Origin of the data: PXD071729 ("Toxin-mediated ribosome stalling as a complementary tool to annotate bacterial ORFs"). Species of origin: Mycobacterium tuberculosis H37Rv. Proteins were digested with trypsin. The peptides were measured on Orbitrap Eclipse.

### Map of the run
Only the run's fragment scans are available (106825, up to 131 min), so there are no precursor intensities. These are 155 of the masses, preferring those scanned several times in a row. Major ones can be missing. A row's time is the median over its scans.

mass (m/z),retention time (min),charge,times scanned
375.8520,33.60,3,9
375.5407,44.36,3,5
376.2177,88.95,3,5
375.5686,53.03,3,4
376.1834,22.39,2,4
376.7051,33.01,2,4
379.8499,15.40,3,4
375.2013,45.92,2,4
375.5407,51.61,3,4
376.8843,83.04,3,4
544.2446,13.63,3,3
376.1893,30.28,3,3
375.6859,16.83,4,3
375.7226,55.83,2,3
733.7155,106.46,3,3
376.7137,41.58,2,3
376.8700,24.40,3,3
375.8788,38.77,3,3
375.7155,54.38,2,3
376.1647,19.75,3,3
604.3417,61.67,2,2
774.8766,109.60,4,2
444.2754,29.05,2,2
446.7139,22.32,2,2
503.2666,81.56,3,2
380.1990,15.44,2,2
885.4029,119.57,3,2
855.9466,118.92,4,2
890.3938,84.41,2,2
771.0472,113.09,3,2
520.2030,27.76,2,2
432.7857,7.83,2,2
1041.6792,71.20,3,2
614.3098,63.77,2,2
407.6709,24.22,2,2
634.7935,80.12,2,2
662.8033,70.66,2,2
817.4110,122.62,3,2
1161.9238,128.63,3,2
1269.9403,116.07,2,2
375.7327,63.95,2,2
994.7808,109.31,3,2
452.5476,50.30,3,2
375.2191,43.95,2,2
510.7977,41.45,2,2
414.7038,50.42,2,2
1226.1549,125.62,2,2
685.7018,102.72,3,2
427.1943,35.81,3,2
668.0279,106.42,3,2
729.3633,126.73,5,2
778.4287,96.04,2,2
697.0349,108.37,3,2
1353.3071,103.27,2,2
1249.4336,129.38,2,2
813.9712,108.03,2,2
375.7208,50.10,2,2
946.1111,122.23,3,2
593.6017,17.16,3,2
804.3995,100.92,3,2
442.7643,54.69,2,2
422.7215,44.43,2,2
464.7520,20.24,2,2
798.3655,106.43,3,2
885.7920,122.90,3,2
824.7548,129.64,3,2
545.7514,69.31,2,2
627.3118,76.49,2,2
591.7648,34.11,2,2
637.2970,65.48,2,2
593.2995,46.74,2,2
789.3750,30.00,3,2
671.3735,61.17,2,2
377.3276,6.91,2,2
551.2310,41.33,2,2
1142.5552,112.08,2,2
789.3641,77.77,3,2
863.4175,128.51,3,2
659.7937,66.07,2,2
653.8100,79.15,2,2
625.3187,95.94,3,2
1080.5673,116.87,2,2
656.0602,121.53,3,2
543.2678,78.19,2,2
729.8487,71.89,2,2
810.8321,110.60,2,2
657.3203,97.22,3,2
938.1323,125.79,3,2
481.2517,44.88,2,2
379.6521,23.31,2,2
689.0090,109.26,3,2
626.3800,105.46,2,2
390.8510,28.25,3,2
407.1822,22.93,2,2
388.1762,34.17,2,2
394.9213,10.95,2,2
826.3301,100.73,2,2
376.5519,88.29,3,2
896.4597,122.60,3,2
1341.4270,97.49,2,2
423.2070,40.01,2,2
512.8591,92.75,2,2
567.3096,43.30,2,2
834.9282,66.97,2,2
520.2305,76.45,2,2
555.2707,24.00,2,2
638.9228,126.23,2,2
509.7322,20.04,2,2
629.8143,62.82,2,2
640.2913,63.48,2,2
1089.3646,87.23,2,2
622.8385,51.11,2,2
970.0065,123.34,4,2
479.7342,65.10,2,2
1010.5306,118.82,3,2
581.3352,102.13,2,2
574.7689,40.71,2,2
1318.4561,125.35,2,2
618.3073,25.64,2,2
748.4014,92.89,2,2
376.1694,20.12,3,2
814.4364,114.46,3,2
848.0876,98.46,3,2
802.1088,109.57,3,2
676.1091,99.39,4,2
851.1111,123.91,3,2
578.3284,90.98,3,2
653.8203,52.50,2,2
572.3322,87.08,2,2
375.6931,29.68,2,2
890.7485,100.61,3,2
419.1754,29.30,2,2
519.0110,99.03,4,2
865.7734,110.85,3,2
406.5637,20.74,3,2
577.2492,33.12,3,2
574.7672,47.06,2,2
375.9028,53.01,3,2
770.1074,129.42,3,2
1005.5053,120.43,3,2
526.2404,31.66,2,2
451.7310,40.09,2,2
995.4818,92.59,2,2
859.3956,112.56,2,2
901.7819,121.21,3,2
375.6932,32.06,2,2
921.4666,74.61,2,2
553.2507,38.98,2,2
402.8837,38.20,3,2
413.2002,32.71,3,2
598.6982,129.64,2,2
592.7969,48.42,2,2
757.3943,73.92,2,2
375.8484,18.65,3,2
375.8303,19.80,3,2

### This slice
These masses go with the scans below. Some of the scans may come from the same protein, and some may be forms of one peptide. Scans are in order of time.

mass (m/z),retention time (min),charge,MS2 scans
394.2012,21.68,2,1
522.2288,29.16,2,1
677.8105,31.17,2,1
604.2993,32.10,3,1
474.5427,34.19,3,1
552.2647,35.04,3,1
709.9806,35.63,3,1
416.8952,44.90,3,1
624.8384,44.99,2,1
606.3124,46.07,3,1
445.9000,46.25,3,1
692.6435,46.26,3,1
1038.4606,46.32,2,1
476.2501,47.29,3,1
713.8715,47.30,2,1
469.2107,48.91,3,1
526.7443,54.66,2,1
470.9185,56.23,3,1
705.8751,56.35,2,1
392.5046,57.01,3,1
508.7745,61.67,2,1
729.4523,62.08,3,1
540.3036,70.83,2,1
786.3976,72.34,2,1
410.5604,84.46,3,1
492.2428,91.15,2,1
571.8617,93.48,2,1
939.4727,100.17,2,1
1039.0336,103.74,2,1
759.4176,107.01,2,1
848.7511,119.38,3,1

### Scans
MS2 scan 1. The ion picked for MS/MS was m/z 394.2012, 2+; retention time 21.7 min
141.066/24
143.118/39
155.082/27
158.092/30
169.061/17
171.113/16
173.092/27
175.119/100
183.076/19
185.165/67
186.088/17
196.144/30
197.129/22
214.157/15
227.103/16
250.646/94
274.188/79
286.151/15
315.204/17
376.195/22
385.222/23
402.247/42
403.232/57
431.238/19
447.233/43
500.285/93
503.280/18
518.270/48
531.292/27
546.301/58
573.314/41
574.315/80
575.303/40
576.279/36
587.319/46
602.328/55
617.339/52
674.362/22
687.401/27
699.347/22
Proposed sequence: EASPEVR (confidence 0.99)
Interpreted peaks:
ion	m/z
y1-NH3	158.092
a2	173.092
y1	175.119
b2-H2O	183.076
y4++	250.646
y2	274.188
y3-H2O	385.222
y3	403.232
y4	500.285
y5	587.319

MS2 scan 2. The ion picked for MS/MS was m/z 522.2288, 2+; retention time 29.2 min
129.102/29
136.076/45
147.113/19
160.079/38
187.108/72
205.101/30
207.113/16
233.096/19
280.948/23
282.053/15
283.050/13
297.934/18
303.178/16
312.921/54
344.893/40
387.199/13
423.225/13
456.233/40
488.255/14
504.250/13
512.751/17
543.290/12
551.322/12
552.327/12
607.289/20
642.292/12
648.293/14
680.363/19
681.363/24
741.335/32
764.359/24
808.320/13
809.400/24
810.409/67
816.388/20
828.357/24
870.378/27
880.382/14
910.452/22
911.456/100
Proposed sequence: YGTDGVEM[Oxidation]R (confidence 0.70)
Interpreted peaks:
ion	m/z
imm Y	136.076
y3-CH4SO	387.199
y5-CH4SO	543.290
y5	607.289
y8-CH4SO	816.388
y8	880.382
Probable second peptide in the scan: MTEEKFEK (2+, m/z 521.25): y1 147.113, b2 233.096, y3 423.225, y4 551.322, y5 680.363, y6 809.400, y7 910.452

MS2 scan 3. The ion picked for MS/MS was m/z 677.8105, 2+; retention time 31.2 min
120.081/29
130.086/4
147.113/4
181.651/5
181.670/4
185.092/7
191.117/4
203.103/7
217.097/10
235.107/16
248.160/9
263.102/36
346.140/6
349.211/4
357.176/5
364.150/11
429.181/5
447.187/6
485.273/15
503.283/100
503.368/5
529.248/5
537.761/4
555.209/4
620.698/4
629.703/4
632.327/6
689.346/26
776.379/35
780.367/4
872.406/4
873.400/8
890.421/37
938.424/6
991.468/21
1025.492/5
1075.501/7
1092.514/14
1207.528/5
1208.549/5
Proposed sequence: FDTTNSGEPGTTK (confidence 0.99)
Interpreted peaks:
ion	m/z
imm F	120.081
y1-NH3	130.086
y1	147.113
TT-H2O internal	185.092
TT internal	203.103
a2	235.107
y2	248.160
b2	263.102
b3-H2O	346.140
y3	349.211
PGTT internal	357.176
b3	364.150
b4-H2O	447.187
y5-H2O	485.273
y5	503.283
y11-H2O++	537.761
y6	632.327
y7	689.346
y8	776.379
y9-H2O	872.406
y9-NH3	873.400
y9	890.421
y10	991.468
y11	1092.514

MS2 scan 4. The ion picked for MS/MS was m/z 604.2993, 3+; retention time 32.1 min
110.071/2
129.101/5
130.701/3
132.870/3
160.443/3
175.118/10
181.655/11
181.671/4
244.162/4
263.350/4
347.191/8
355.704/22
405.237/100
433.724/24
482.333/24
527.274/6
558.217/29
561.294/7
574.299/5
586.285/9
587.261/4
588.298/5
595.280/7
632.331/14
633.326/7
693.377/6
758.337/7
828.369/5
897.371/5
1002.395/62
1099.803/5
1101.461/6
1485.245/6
Proposed sequence: SSGSARPDEDVPAPNRR (confidence 0.90)
Interpreted peaks:
ion	m/z
y1	175.118
y6-NH3++	347.191
y6++	355.704
y7++	405.237
y9++	527.274
y6-NH3	693.377
b8	758.337
b10	1002.395
b11	1101.461

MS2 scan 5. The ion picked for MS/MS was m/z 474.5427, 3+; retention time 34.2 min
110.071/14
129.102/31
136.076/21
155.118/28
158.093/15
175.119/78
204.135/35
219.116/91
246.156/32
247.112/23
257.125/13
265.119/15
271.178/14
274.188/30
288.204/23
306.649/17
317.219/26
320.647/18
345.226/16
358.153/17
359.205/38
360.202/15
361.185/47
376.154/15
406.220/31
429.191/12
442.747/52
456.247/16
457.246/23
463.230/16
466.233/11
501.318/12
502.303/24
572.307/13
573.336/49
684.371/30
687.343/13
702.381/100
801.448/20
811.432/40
Proposed sequence: GYHAAGM[Oxidation]DEIADR (confidence 0.90)
Interpreted peaks:
ion	m/z
imm H	110.071
imm Y	136.076
y1-NH3	158.093
y1	175.119
b3	358.153
y3	361.185
b4	429.191
y4-NH3	457.246
Probable second peptide in the scan: M[Oxidation]VEAGQLGK (2+, m/z 474.74): y2 204.135, b2 247.112, y3 317.219, b3 376.154, y6 573.336, y7 702.381, y8 801.448

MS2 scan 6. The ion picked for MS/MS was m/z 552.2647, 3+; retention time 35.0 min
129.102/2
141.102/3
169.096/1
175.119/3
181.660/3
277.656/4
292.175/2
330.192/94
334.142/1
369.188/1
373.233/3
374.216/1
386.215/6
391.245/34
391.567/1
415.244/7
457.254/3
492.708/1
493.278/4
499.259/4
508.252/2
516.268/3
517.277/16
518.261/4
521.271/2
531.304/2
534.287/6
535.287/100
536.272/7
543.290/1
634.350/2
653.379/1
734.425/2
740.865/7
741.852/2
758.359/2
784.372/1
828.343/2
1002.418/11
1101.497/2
Relative to scan 4, the neutral mass is about 156.10 Da lighter. The peaks in common include that scan's b10 and y1. Shifted by that mass, divided by the ion's charge: scan 4's y6++ to 277.656 (y5++ here).
Proposed sequence: SSGSARPDEDVPAPNR (confidence 0.90)
Interpreted peaks:
ion	m/z
y1	175.119
y5++	277.656
y3-NH3	369.188
y3	386.215
y4	457.254
b10-H2O++	492.708
y6	653.379
y14++	740.865
y15++	784.372
b10	1002.418
b11	1101.497

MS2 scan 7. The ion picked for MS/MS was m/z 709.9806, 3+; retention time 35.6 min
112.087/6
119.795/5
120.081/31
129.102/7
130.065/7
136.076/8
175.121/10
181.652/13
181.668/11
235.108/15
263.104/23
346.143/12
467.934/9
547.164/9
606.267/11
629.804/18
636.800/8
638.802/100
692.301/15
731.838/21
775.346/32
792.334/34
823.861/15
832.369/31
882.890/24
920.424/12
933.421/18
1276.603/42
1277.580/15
Against scan 3, the neutral mass is about 773.31 Da heavier. Shared peaks include that scan's b2. Moved by the same mass: that scan's y1 to 920.424 (y8 here), y5 to 1276.603 (y12 here).
Proposed sequence: FDTTNSGEPGTTKGEAEC[Carbamidomethyl]AR (confidence 0.99)
Interpreted peaks:
ion	m/z
imm R-NH3	112.087
imm F	120.081
y1	175.121
a2	235.108
b2	263.104
b3-H2O	346.143
y5	606.267
y12-H2O++	629.804
y12++	638.802
y14++	731.838
y15++	775.346
y7	792.334
y16-NH3++	823.861
y16++	832.369
y17++	882.890
y8	920.424
y18++	933.421
y12	1276.603

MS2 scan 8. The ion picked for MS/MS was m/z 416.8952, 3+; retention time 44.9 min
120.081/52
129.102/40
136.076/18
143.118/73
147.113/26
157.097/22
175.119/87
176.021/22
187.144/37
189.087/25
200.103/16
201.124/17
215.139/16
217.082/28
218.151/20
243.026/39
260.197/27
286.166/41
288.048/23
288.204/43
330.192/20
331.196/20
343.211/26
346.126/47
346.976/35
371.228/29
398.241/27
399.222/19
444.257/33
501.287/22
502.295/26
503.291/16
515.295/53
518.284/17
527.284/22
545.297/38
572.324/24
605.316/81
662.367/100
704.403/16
Proposed sequence: KSVTEVSEELK (confidence 0.99)
Interpreted peaks:
ion	m/z
y1-H2O	129.102
y1	147.113
y2	260.197
SEE internal	346.126
y3-H2O	371.228
b4-H2O	398.241
b4-NH3	399.222
y4	518.284
b5-H2O	527.284
b5	545.297
y5	605.316

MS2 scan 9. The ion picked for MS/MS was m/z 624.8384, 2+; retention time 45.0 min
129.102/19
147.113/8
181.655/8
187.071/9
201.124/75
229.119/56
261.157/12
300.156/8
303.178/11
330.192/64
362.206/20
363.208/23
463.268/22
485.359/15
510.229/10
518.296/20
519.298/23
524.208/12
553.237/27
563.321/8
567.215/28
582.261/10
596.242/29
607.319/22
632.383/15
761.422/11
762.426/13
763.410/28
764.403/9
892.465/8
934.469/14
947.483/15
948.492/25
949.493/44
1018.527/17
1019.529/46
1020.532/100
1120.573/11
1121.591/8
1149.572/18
Proposed sequence: KSVTEVSEELK (confidence 0.90)
Interpreted peaks:
ion	m/z
y1-H2O	129.102
y1	147.113
y8	934.469
y10	1120.573

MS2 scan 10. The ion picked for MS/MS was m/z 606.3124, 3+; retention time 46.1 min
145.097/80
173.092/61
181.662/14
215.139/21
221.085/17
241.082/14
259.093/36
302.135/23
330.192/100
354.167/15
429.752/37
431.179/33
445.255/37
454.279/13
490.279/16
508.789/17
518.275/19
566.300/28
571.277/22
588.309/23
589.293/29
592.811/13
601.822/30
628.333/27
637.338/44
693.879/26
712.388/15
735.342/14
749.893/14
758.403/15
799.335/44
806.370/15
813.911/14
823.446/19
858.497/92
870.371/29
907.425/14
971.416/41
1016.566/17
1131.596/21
Proposed sequence: TAEEIAADGTPAHVVAHK (confidence 0.99)
Interpreted peaks:
ion	m/z
a2	145.097
b2	173.092
EE-H2O internal	241.082
EE internal	259.093
b3	302.135
y8++	429.752
b4	431.179
y4	454.279
y10++	508.789
y11++	566.300
y12-H2O++	592.811
y12++	601.822
y13-H2O++	628.333
y13++	637.338
y14++	693.879
y15-NH3++	749.893
y15++	758.403
y16-H2O++	813.911
y8	858.497
y10	1016.566
y11	1131.596

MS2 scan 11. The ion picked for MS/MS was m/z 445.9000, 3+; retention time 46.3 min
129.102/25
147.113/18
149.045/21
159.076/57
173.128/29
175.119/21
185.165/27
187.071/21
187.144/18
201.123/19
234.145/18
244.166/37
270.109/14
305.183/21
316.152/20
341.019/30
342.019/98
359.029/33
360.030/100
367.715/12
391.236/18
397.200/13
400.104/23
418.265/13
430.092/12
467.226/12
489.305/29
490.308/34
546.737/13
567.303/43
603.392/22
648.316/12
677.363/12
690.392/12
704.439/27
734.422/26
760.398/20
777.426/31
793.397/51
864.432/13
Proposed sequence: LVVC[Carbamidomethyl]APEPSHAR (confidence 0.90)
Interpreted peaks:
ion	m/z
y1	175.119
a2	185.165
y7++	397.200
y5	567.303
y7	793.397
y8	864.432

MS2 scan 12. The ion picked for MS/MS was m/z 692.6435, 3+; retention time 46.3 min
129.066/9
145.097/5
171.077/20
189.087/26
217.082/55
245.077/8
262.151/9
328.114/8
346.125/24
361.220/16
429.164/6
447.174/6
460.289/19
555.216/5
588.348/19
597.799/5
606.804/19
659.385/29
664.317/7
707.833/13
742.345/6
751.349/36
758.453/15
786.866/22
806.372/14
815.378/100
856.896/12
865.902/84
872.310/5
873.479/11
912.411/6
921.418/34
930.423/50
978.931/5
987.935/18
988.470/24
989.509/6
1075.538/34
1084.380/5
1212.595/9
Proposed sequence: TDETGASSDHSDDVAQVVSR (confidence 0.99)
Interpreted peaks:
ion	m/z
GA internal	129.066
a2	189.087
b2	217.082
DE internal	245.077
y2	262.151
b3-H2O	328.114
b3	346.125
y3	361.220
b4-H2O	429.164
b4	447.174
y4	460.289
y5	588.348
y11-H2O++	597.799
y11++	606.804
y6	659.385
y12++	664.317
y13++	707.833
y14-H2O++	742.345
y14++	751.349
y7	758.453
y15++	786.866
y16-H2O++	806.372
y16++	815.378
y17-H2O++	856.896
y17++	865.902
y8	873.479
y18-H2O++	921.418
y18++	930.423
y19-H2O++	978.931
y19++	987.935
y10	1075.538
y11	1212.595

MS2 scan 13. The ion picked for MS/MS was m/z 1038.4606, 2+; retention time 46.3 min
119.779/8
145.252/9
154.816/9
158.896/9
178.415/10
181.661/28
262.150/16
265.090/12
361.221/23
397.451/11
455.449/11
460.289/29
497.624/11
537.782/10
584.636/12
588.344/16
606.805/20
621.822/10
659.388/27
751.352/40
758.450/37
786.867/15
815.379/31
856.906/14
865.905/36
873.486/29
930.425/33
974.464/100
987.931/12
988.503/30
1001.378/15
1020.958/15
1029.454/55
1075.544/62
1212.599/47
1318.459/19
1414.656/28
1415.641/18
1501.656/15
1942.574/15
Same neutral mass as scan 12, in a different charge state and at about the same time. Recurring here: scan 12's y11, y11++, y14++, y15++, y16++, y17++, y18++ and y19++.
Proposed sequence: TDETGASSDHSDDVAQVVSR (confidence 0.99)
Interpreted peaks:
ion	m/z
y2	262.150
y3	361.221
y4	460.289
y5	588.344
y11++	606.805
y6	659.388
y14++	751.352
y7	758.450
y15++	786.867
y16++	815.379
y17-H2O++	856.906
y17++	865.905
y8	873.486
y18++	930.425
y19++	987.931
y9	988.503
b10	1001.378
parent-H2O++	1029.454
y10	1075.544
y11	1212.599
b13	1318.459
y13	1414.656

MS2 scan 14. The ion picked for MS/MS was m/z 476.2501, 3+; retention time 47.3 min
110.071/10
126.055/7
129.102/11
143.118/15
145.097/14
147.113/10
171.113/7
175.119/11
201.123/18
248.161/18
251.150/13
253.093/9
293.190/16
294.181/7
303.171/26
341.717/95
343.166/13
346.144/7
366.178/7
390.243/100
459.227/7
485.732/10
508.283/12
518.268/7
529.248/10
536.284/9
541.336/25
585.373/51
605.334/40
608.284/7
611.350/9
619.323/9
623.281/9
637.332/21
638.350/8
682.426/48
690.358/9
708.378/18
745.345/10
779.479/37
Proposed sequence: AVLHDTANPTM[Oxidation]LK (confidence 0.99)
Interpreted peaks:
ion	m/z
imm H	110.071
y1-H2O	129.102
a2	143.118
y1	147.113
b2	171.113
y5++	303.171
PTM[Oxidation] internal	346.144
LHD internal	366.178
PTM[Oxidation]L internal	459.227
y4	508.283
b5-H2O	518.268
b5	536.284
y5-CH4SO	541.336
y5	605.334
b6-H2O	619.323
b6	637.332
b7-H2O	690.358

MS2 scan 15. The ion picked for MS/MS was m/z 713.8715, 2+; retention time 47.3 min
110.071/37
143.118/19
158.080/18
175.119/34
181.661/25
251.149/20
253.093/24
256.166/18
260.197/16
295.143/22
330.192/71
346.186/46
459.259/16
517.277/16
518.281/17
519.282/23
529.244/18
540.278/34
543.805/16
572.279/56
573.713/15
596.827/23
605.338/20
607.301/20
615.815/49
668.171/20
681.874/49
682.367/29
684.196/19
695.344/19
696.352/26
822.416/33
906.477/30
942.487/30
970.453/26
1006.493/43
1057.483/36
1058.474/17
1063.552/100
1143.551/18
Proposed sequence: AVLHDTANPTM[Oxidation]LK (confidence 0.90)
Interpreted peaks:
ion	m/z
imm H	110.071
a2	143.118
y2	260.197
y10-CH4SO++	540.278
y10++	572.279
y5	605.338
parent-CH4SO++	681.874
b8	822.416
y9-CH4SO	942.487
y9	1006.493
y10	1143.551

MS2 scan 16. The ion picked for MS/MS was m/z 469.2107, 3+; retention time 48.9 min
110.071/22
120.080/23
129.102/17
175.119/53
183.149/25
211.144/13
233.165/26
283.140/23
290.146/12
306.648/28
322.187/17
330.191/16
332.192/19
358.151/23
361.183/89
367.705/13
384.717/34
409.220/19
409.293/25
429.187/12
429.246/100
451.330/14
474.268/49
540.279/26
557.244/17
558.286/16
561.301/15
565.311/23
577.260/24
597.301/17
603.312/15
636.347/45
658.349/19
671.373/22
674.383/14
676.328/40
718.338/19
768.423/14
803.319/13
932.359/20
Compared with scan 5, the neutral mass is about 16.00 Da lighter. Shared peaks include scan 5's b3, b4, y1 and y3.
Proposed sequence: GYHAAGMDEIADR (confidence 0.99)
Interpreted peaks:
ion	m/z
imm H	110.071
y1	175.119
y2	290.146
b3	358.151
y3	361.183
b4	429.187
y4	474.268
b6	557.244
y5	603.312
y6	718.338
b8	803.319
b9	932.359
Probable second peptide in the scan: ALHSVGAPLEPGQK (3+, m/z 468.59): b3 322.187, y3 332.192, b4 409.220, y4 429.246, y5 558.286, b6 565.311, b7 636.347, y6 671.373, y7 768.423

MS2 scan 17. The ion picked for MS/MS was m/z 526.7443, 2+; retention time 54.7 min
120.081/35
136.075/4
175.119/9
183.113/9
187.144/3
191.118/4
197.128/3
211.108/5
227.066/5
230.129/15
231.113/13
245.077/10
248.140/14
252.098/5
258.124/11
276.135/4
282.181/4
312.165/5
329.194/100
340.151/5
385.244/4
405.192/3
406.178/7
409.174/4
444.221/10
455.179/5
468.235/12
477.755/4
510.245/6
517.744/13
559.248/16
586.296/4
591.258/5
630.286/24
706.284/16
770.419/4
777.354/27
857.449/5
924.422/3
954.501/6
Proposed sequence: QFFADDPGR (confidence 0.99)
Interpreted peaks:
ion	m/z
imm F	120.081
y1	175.119
a2	248.140
b2-H2O	258.124
b2	276.135
y3-NH3	312.165
y3	329.194
b3-H2O	405.192
b3-NH3	406.178
y4	444.221
parent-H2O++	517.744
y5	559.248
b5-H2O	591.258
y6	630.286
b6-H2O	706.284
y7	777.354
y8	924.422

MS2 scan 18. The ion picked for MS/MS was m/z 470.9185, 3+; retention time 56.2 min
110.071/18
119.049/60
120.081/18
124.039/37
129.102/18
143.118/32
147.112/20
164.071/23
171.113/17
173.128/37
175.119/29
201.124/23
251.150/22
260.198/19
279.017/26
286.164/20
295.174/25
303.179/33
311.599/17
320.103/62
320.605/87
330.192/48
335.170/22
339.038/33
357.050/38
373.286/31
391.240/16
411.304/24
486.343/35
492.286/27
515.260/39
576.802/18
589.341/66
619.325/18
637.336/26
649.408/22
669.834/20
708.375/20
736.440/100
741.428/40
Compared with scan 14, the neutral mass is about 15.99 Da lighter. The peaks in common include scan 14's b2, b6 and y1. Shifted by that mass, divided by the ion's charge: scan 14's y4 to 492.286, y5 to 589.341, y5++ to 295.174.
Proposed sequence: AVLHDTANPTMLK (confidence 0.99)
Interpreted peaks:
ion	m/z
imm H	110.071
y1-H2O	129.102
a2	143.118
y1	147.112
b2	171.113
y2	260.198
y5-H2O++	286.164
y5++	295.174
y3	391.240
y4	492.286
y5	589.341
b6-H2O	619.325
b6	637.336
b7	708.375

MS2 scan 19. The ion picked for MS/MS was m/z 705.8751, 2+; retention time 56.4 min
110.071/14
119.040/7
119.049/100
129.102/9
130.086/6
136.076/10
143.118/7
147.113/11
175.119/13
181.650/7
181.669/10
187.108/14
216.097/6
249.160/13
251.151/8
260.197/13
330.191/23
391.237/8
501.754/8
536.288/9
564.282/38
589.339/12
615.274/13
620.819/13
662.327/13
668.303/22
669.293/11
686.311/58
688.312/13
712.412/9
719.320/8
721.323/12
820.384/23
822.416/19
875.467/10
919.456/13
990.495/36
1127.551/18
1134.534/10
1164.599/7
The same neutral mass as scan 18, at another charge and at about the same time. Recurring here: that scan's y1, y2, y3 and y5.
Proposed sequence: AVLHDTANPTMLK (confidence 0.99)
Interpreted peaks:
ion	m/z
imm H	110.071
y1-H2O	129.102
y1-NH3	130.086
a2	143.118
y1	147.113
y2	260.197
y3	391.237
b10-H2O++	501.754
b5	536.288
y10++	564.282
y5	589.339
y11++	620.819
b8	822.416
y8	875.467
b9	919.456
y9	990.495
y10	1127.551
b11-NH3	1134.534

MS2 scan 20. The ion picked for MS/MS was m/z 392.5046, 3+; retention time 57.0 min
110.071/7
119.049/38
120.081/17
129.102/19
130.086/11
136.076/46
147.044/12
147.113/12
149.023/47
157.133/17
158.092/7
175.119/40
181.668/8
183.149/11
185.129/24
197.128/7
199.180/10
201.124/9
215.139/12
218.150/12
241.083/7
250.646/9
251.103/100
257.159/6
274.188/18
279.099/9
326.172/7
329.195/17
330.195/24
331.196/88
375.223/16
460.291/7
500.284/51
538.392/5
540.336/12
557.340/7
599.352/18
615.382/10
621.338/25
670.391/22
Proposed sequence: no confident match

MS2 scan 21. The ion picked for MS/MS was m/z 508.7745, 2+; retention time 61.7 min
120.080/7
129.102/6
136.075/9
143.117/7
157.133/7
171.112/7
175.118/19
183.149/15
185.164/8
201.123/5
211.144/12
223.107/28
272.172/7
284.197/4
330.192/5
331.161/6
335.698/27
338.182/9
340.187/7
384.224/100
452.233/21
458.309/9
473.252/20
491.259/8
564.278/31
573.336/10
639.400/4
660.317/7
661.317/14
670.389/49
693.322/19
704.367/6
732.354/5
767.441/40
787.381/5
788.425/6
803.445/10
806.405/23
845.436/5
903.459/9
Proposed sequence: LPLEPEYR (confidence 0.99)
Interpreted peaks:
ion	m/z
imm Y	136.075
y1	175.118
a2	183.149
b2	211.144
y2	338.182
PLE internal	340.187
y7++	452.233
y4	564.278
y5	693.322
y6	806.405
y7	903.459

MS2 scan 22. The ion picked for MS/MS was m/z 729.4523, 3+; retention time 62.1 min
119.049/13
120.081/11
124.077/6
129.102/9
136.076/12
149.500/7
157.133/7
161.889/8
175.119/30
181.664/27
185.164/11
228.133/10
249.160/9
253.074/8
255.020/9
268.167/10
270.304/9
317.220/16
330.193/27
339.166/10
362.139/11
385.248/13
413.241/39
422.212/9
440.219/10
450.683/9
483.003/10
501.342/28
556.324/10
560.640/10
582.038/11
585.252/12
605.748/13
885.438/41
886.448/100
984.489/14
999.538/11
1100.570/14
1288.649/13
Proposed sequence: no confident match

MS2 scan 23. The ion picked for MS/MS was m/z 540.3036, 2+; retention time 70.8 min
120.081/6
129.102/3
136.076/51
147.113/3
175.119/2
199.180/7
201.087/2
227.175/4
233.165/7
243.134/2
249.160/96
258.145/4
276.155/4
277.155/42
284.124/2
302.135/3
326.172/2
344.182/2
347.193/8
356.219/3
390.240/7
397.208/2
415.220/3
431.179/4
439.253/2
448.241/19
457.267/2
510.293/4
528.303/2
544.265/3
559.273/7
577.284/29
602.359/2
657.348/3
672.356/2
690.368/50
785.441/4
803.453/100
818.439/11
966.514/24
Proposed sequence: LYLIETAEK (confidence 0.99)
Interpreted peaks:
ion	m/z
y1-H2O	129.102
imm Y	136.076
y1	147.113
LI-CO internal	199.180
AE internal	201.087
LI internal	227.175
IE internal	243.134
a2	249.160
y2-H2O	258.145
y2	276.155
b2	277.155
ETA-H2O internal	284.124
ETA internal	302.135
IET-H2O internal	326.172
IET internal	344.182
y3	347.193
LIE internal	356.219
b3	390.240
IETA internal	415.220
ETAE internal	431.179
y4	448.241
LIET internal	457.267
y5-H2O	559.273
y5	577.284
y6-H2O	672.356
y6	690.368
y7-H2O	785.441
y7	803.453
y8	966.514

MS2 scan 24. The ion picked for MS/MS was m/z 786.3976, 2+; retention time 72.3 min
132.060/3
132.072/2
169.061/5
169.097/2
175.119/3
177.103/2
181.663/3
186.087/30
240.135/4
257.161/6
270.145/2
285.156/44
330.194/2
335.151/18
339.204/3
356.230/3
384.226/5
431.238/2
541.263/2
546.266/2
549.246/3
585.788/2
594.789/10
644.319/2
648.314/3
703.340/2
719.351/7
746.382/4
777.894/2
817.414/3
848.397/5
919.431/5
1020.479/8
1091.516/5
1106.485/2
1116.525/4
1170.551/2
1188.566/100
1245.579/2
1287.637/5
Proposed sequence: ANVVPATAEAVVDC[Carbamidomethyl]R (confidence 0.99)
Interpreted peaks:
ion	m/z
b2-NH3	169.061
PA internal	169.097
y1	175.119
b2	186.087
a3	257.161
PAT internal	270.145
b3	285.156
y2	335.151
a4	356.230
b4	384.226
PATAEA internal	541.263
y10++	546.266
y4	549.246
y11-H2O++	585.788
y11++	594.789
y12++	644.319
y5	648.314
y6	719.351
y7	848.397
y8	919.431
y9	1020.479
y10	1091.516
y11-H2O	1170.551
y11	1188.566
y12	1287.637

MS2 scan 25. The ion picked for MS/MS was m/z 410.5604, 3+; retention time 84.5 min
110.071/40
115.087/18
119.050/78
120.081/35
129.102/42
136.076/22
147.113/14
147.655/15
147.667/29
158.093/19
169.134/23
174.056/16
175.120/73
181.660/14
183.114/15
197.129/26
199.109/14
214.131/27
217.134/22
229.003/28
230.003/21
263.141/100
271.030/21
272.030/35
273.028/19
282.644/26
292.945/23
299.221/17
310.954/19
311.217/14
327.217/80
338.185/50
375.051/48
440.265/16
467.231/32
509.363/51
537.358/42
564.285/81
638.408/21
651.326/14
Relative to scan 21, the neutral mass is about 213.12 Da heavier. Recurring here: that scan's y1, y2 and y4.
Proposed sequence: GRLPLEPEYR (confidence 0.99)
Interpreted peaks:
ion	m/z
imm Y	136.076
y1-NH3	158.093
y1	175.120
b2	214.131
y4++	282.644
a3	299.221
b3	327.217
y2	338.185
y3	467.231
a5	509.363
b5	537.358
y4	564.285

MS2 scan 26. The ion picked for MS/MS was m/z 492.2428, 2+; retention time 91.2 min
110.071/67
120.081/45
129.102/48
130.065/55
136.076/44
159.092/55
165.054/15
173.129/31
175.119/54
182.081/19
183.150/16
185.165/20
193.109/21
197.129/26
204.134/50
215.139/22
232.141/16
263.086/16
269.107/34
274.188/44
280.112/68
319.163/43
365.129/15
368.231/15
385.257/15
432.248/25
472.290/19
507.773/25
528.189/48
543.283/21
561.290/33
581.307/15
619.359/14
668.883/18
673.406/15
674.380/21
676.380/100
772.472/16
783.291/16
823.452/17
Proposed sequence: C[Carbamidomethyl]FGFSPLR (confidence 0.99)
Interpreted peaks:
ion	m/z
imm F	120.081
y1	175.119
a2	280.112
b3	365.129
y3-NH3	368.231
y3	385.257
y4	472.290
y5	619.359
y6	676.380
y7	823.452
Probable second peptide in the scan: HMGSDWSIEIDGK (3+, m/z 492.23): y2 204.134, b2 269.107, y3 319.163, y4 432.248, b5 528.189, y5 561.290

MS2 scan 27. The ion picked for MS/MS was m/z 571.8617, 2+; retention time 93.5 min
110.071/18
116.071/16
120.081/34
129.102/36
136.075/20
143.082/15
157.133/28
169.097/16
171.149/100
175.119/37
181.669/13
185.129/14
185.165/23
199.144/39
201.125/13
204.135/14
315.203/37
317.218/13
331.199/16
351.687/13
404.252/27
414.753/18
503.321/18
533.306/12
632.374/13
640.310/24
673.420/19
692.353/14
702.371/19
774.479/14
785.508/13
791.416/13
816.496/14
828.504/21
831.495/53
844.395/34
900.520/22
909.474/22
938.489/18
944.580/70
Proposed sequence: VVLGTGLVSLGK (confidence 0.99)
Interpreted peaks:
ion	m/z
y1-H2O	129.102
a2	171.149
b2	199.144
y2	204.135
y3	317.218
y4	404.252
y5	503.321
y7	673.420
y8	774.479
y9	831.495
y10	944.580

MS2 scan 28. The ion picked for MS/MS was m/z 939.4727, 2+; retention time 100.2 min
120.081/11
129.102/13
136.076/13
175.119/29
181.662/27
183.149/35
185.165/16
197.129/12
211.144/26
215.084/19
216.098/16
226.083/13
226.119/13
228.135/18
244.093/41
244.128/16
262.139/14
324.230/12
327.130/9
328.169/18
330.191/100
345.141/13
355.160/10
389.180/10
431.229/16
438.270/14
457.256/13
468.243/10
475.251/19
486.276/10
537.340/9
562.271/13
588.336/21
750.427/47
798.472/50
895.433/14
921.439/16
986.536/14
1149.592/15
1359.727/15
Proposed sequence: NETSSPIYGMPILNVDK (confidence 0.99)
Interpreted peaks:
ion	m/z
y1-H2O	129.102
imm Y	136.076
a2	216.098
b2-H2O	226.083
b2	244.093
y2-H2O	244.128
y2	262.139
PIL internal	324.230
b3-H2O	327.130
b3	345.141
PIYG internal	431.229
PILN internal	438.270
y4	475.251
PILNV internal	537.340
PIYGM internal	562.271
y5	588.336
y7	798.472
y9	986.536
y10	1149.592
y12	1359.727

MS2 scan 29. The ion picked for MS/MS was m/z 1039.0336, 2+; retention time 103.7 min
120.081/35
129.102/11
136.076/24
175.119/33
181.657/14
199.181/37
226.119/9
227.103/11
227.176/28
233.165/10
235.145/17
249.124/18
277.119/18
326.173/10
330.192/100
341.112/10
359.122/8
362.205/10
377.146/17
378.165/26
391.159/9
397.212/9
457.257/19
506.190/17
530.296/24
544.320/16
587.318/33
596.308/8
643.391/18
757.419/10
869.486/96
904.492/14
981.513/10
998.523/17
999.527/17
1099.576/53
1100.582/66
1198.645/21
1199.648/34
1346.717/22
Proposed sequence: LIFENDFVTEPEVAAQVR (confidence 0.90)
Interpreted peaks:
ion	m/z
imm F	120.081
y1	175.119
a2	199.181
b2	227.176
PEV internal	326.173
END-H2O internal	341.112
END internal	359.122
NDF internal	377.146
FEN internal	391.159
PEVA internal	397.212
FEND internal	506.190
y5	544.320
PEVAAQ internal	596.308
y6	643.391
y8	869.486
y9	998.523
y9 M+1	999.527
y10	1099.576
y10 M+1	1100.582
y11	1198.645

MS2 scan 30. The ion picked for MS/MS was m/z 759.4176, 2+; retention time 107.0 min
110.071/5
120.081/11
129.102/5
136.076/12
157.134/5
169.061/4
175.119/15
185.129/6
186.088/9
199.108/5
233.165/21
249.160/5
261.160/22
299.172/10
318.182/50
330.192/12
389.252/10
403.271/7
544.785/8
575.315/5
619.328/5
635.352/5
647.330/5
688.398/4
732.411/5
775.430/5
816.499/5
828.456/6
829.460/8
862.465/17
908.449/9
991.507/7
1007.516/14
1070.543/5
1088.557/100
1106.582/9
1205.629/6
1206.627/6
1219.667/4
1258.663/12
Proposed sequence: GQLLVVASDVFVDR (confidence 0.99)
Interpreted peaks:
ion	m/z
imm F	120.081
b2-NH3	169.061
y1	175.119
b2	186.088
b3	299.172
y10-H2O++	544.785
y5	635.352
y8	908.449
y9	1007.516
y10	1106.582
y11	1219.667
Probable second peptide in the scan: IFGLPESSLADTLR (2+, m/z 759.91): b2 261.160, b3 318.182, y3 389.252, y5 575.315, y6 688.398, y7 775.430, y8 862.465, y9 991.507, y10 1088.557, y12 1258.663

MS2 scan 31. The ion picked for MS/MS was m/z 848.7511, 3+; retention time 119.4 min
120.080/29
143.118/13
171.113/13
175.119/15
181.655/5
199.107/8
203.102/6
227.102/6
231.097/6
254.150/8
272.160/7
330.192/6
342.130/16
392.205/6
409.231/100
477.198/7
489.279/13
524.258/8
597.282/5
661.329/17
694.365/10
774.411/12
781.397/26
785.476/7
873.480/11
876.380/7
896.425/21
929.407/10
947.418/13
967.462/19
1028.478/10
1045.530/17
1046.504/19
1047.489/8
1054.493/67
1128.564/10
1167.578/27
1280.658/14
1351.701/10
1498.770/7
Proposed sequence: VATESC[Carbamidomethyl]IDAVFALISADSGLDPHR (confidence 0.99)
Interpreted peaks:
ion	m/z
imm F	120.080
a2	143.118
b2	171.113
y1	175.119
TE-CO internal	203.102
TE internal	231.097
b3-H2O	254.150
b3	272.160
y3-NH3	392.205
y3	409.231
y4	524.258
y6	694.365
y7	781.397
b8	876.380
y8	896.425
b9-H2O	929.407
b9	947.418
y9	967.462
b10-H2O	1028.478
y10	1054.493
y11	1167.578
y12	1280.658
y13	1351.701
y14	1498.770

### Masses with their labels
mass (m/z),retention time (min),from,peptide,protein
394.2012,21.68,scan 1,EASPEVR,amiC
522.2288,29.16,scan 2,YGTDGVEM[Oxidation]R (uncertain),"Acyl-coenzyme A thioesterase THEM4 (O06307), if the peptide is right"
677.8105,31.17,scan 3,FDTTNSGEPGTTK,dapE2
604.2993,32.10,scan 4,SSGSARPDEDVPAPNRR,fasR
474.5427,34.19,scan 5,GYHAAGM[Oxidation]DEIADR,fasR
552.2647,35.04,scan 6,SSGSARPDEDVPAPNR,fasR
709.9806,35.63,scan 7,FDTTNSGEPGTTKGEAEC[Carbamidomethyl]AR,dapE2
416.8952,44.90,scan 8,KSVTEVSEELK,pntB
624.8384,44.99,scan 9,KSVTEVSEELK,pntB
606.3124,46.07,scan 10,TAEEIAADGTPAHVVAHK,pgi
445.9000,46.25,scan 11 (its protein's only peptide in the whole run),LVVC[Carbamidomethyl]APEPSHAR,Rv0079 (rests on one peptide)
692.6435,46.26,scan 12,TDETGASSDHSDDVAQVVSR,dapE2
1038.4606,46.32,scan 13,TDETGASSDHSDDVAQVVSR,dapE2
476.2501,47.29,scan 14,AVLHDTANPTM[Oxidation]LK,dapE2
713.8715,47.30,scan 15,AVLHDTANPTM[Oxidation]LK,dapE2
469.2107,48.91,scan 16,GYHAAGMDEIADR,fasR
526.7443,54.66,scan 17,QFFADDPGR,pgi
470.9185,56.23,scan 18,AVLHDTANPTMLK,dapE2
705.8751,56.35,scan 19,AVLHDTANPTMLK,dapE2
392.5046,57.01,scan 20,not assigned,-
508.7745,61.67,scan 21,LPLEPEYR,amiC
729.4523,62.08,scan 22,not assigned,-
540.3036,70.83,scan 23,LYLIETAEK,dapE2
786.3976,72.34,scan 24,ANVVPATAEAVVDC[Carbamidomethyl]R,dapE2
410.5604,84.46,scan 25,GRLPLEPEYR,amiC
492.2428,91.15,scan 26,C[Carbamidomethyl]FGFSPLR,dapE2
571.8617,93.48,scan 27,VVLGTGLVSLGK,amiC
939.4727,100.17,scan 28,NETSSPIYGMPILNVDK,pntB
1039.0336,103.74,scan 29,LIFENDFVTEPEVAAQVR,fasR
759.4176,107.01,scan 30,GQLLVVASDVFVDR,fasR
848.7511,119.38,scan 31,VATESC[Carbamidomethyl]IDAVFALISADSGLDPHR,fasR

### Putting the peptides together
- Scans 1, 21, 25 and 27: 4 peptides of Putative amidase AmiC (amiC, P9WQ95). These scans cover residues 113-124, 199-208 and 269-275 of its 473 residues.
- Scans 3, 7, 12, 13, 14, 15, 18, 19, 23, 24 and 26: 7 peptides of Conserved protein (dapE2, L7N684). These scans cover residues 2-21, 25-44, 201-209, 295-307, 312-326 and 404-411 of its 448 residues.
- Scans 4, 5, 6, 16, 29, 30 and 31: 6 peptides of HTH-type transcriptional activator FasR (fasR, O05858). These scans cover residues 15-31, 42-68 and 136-177 of its 228 residues.
- Scans 8, 9 and 28: 2 peptides of NAD(P) transhydrogenase subunit beta (pntB, P96834). These scans cover residues 410-426 and 463-473 of its 475 residues.
- Scans 10 and 17: 2 peptides of Glucose-6-phosphate isomerase (pgi, P9WN69). These scans cover residues 32-40 and 444-461 of its 553 residues.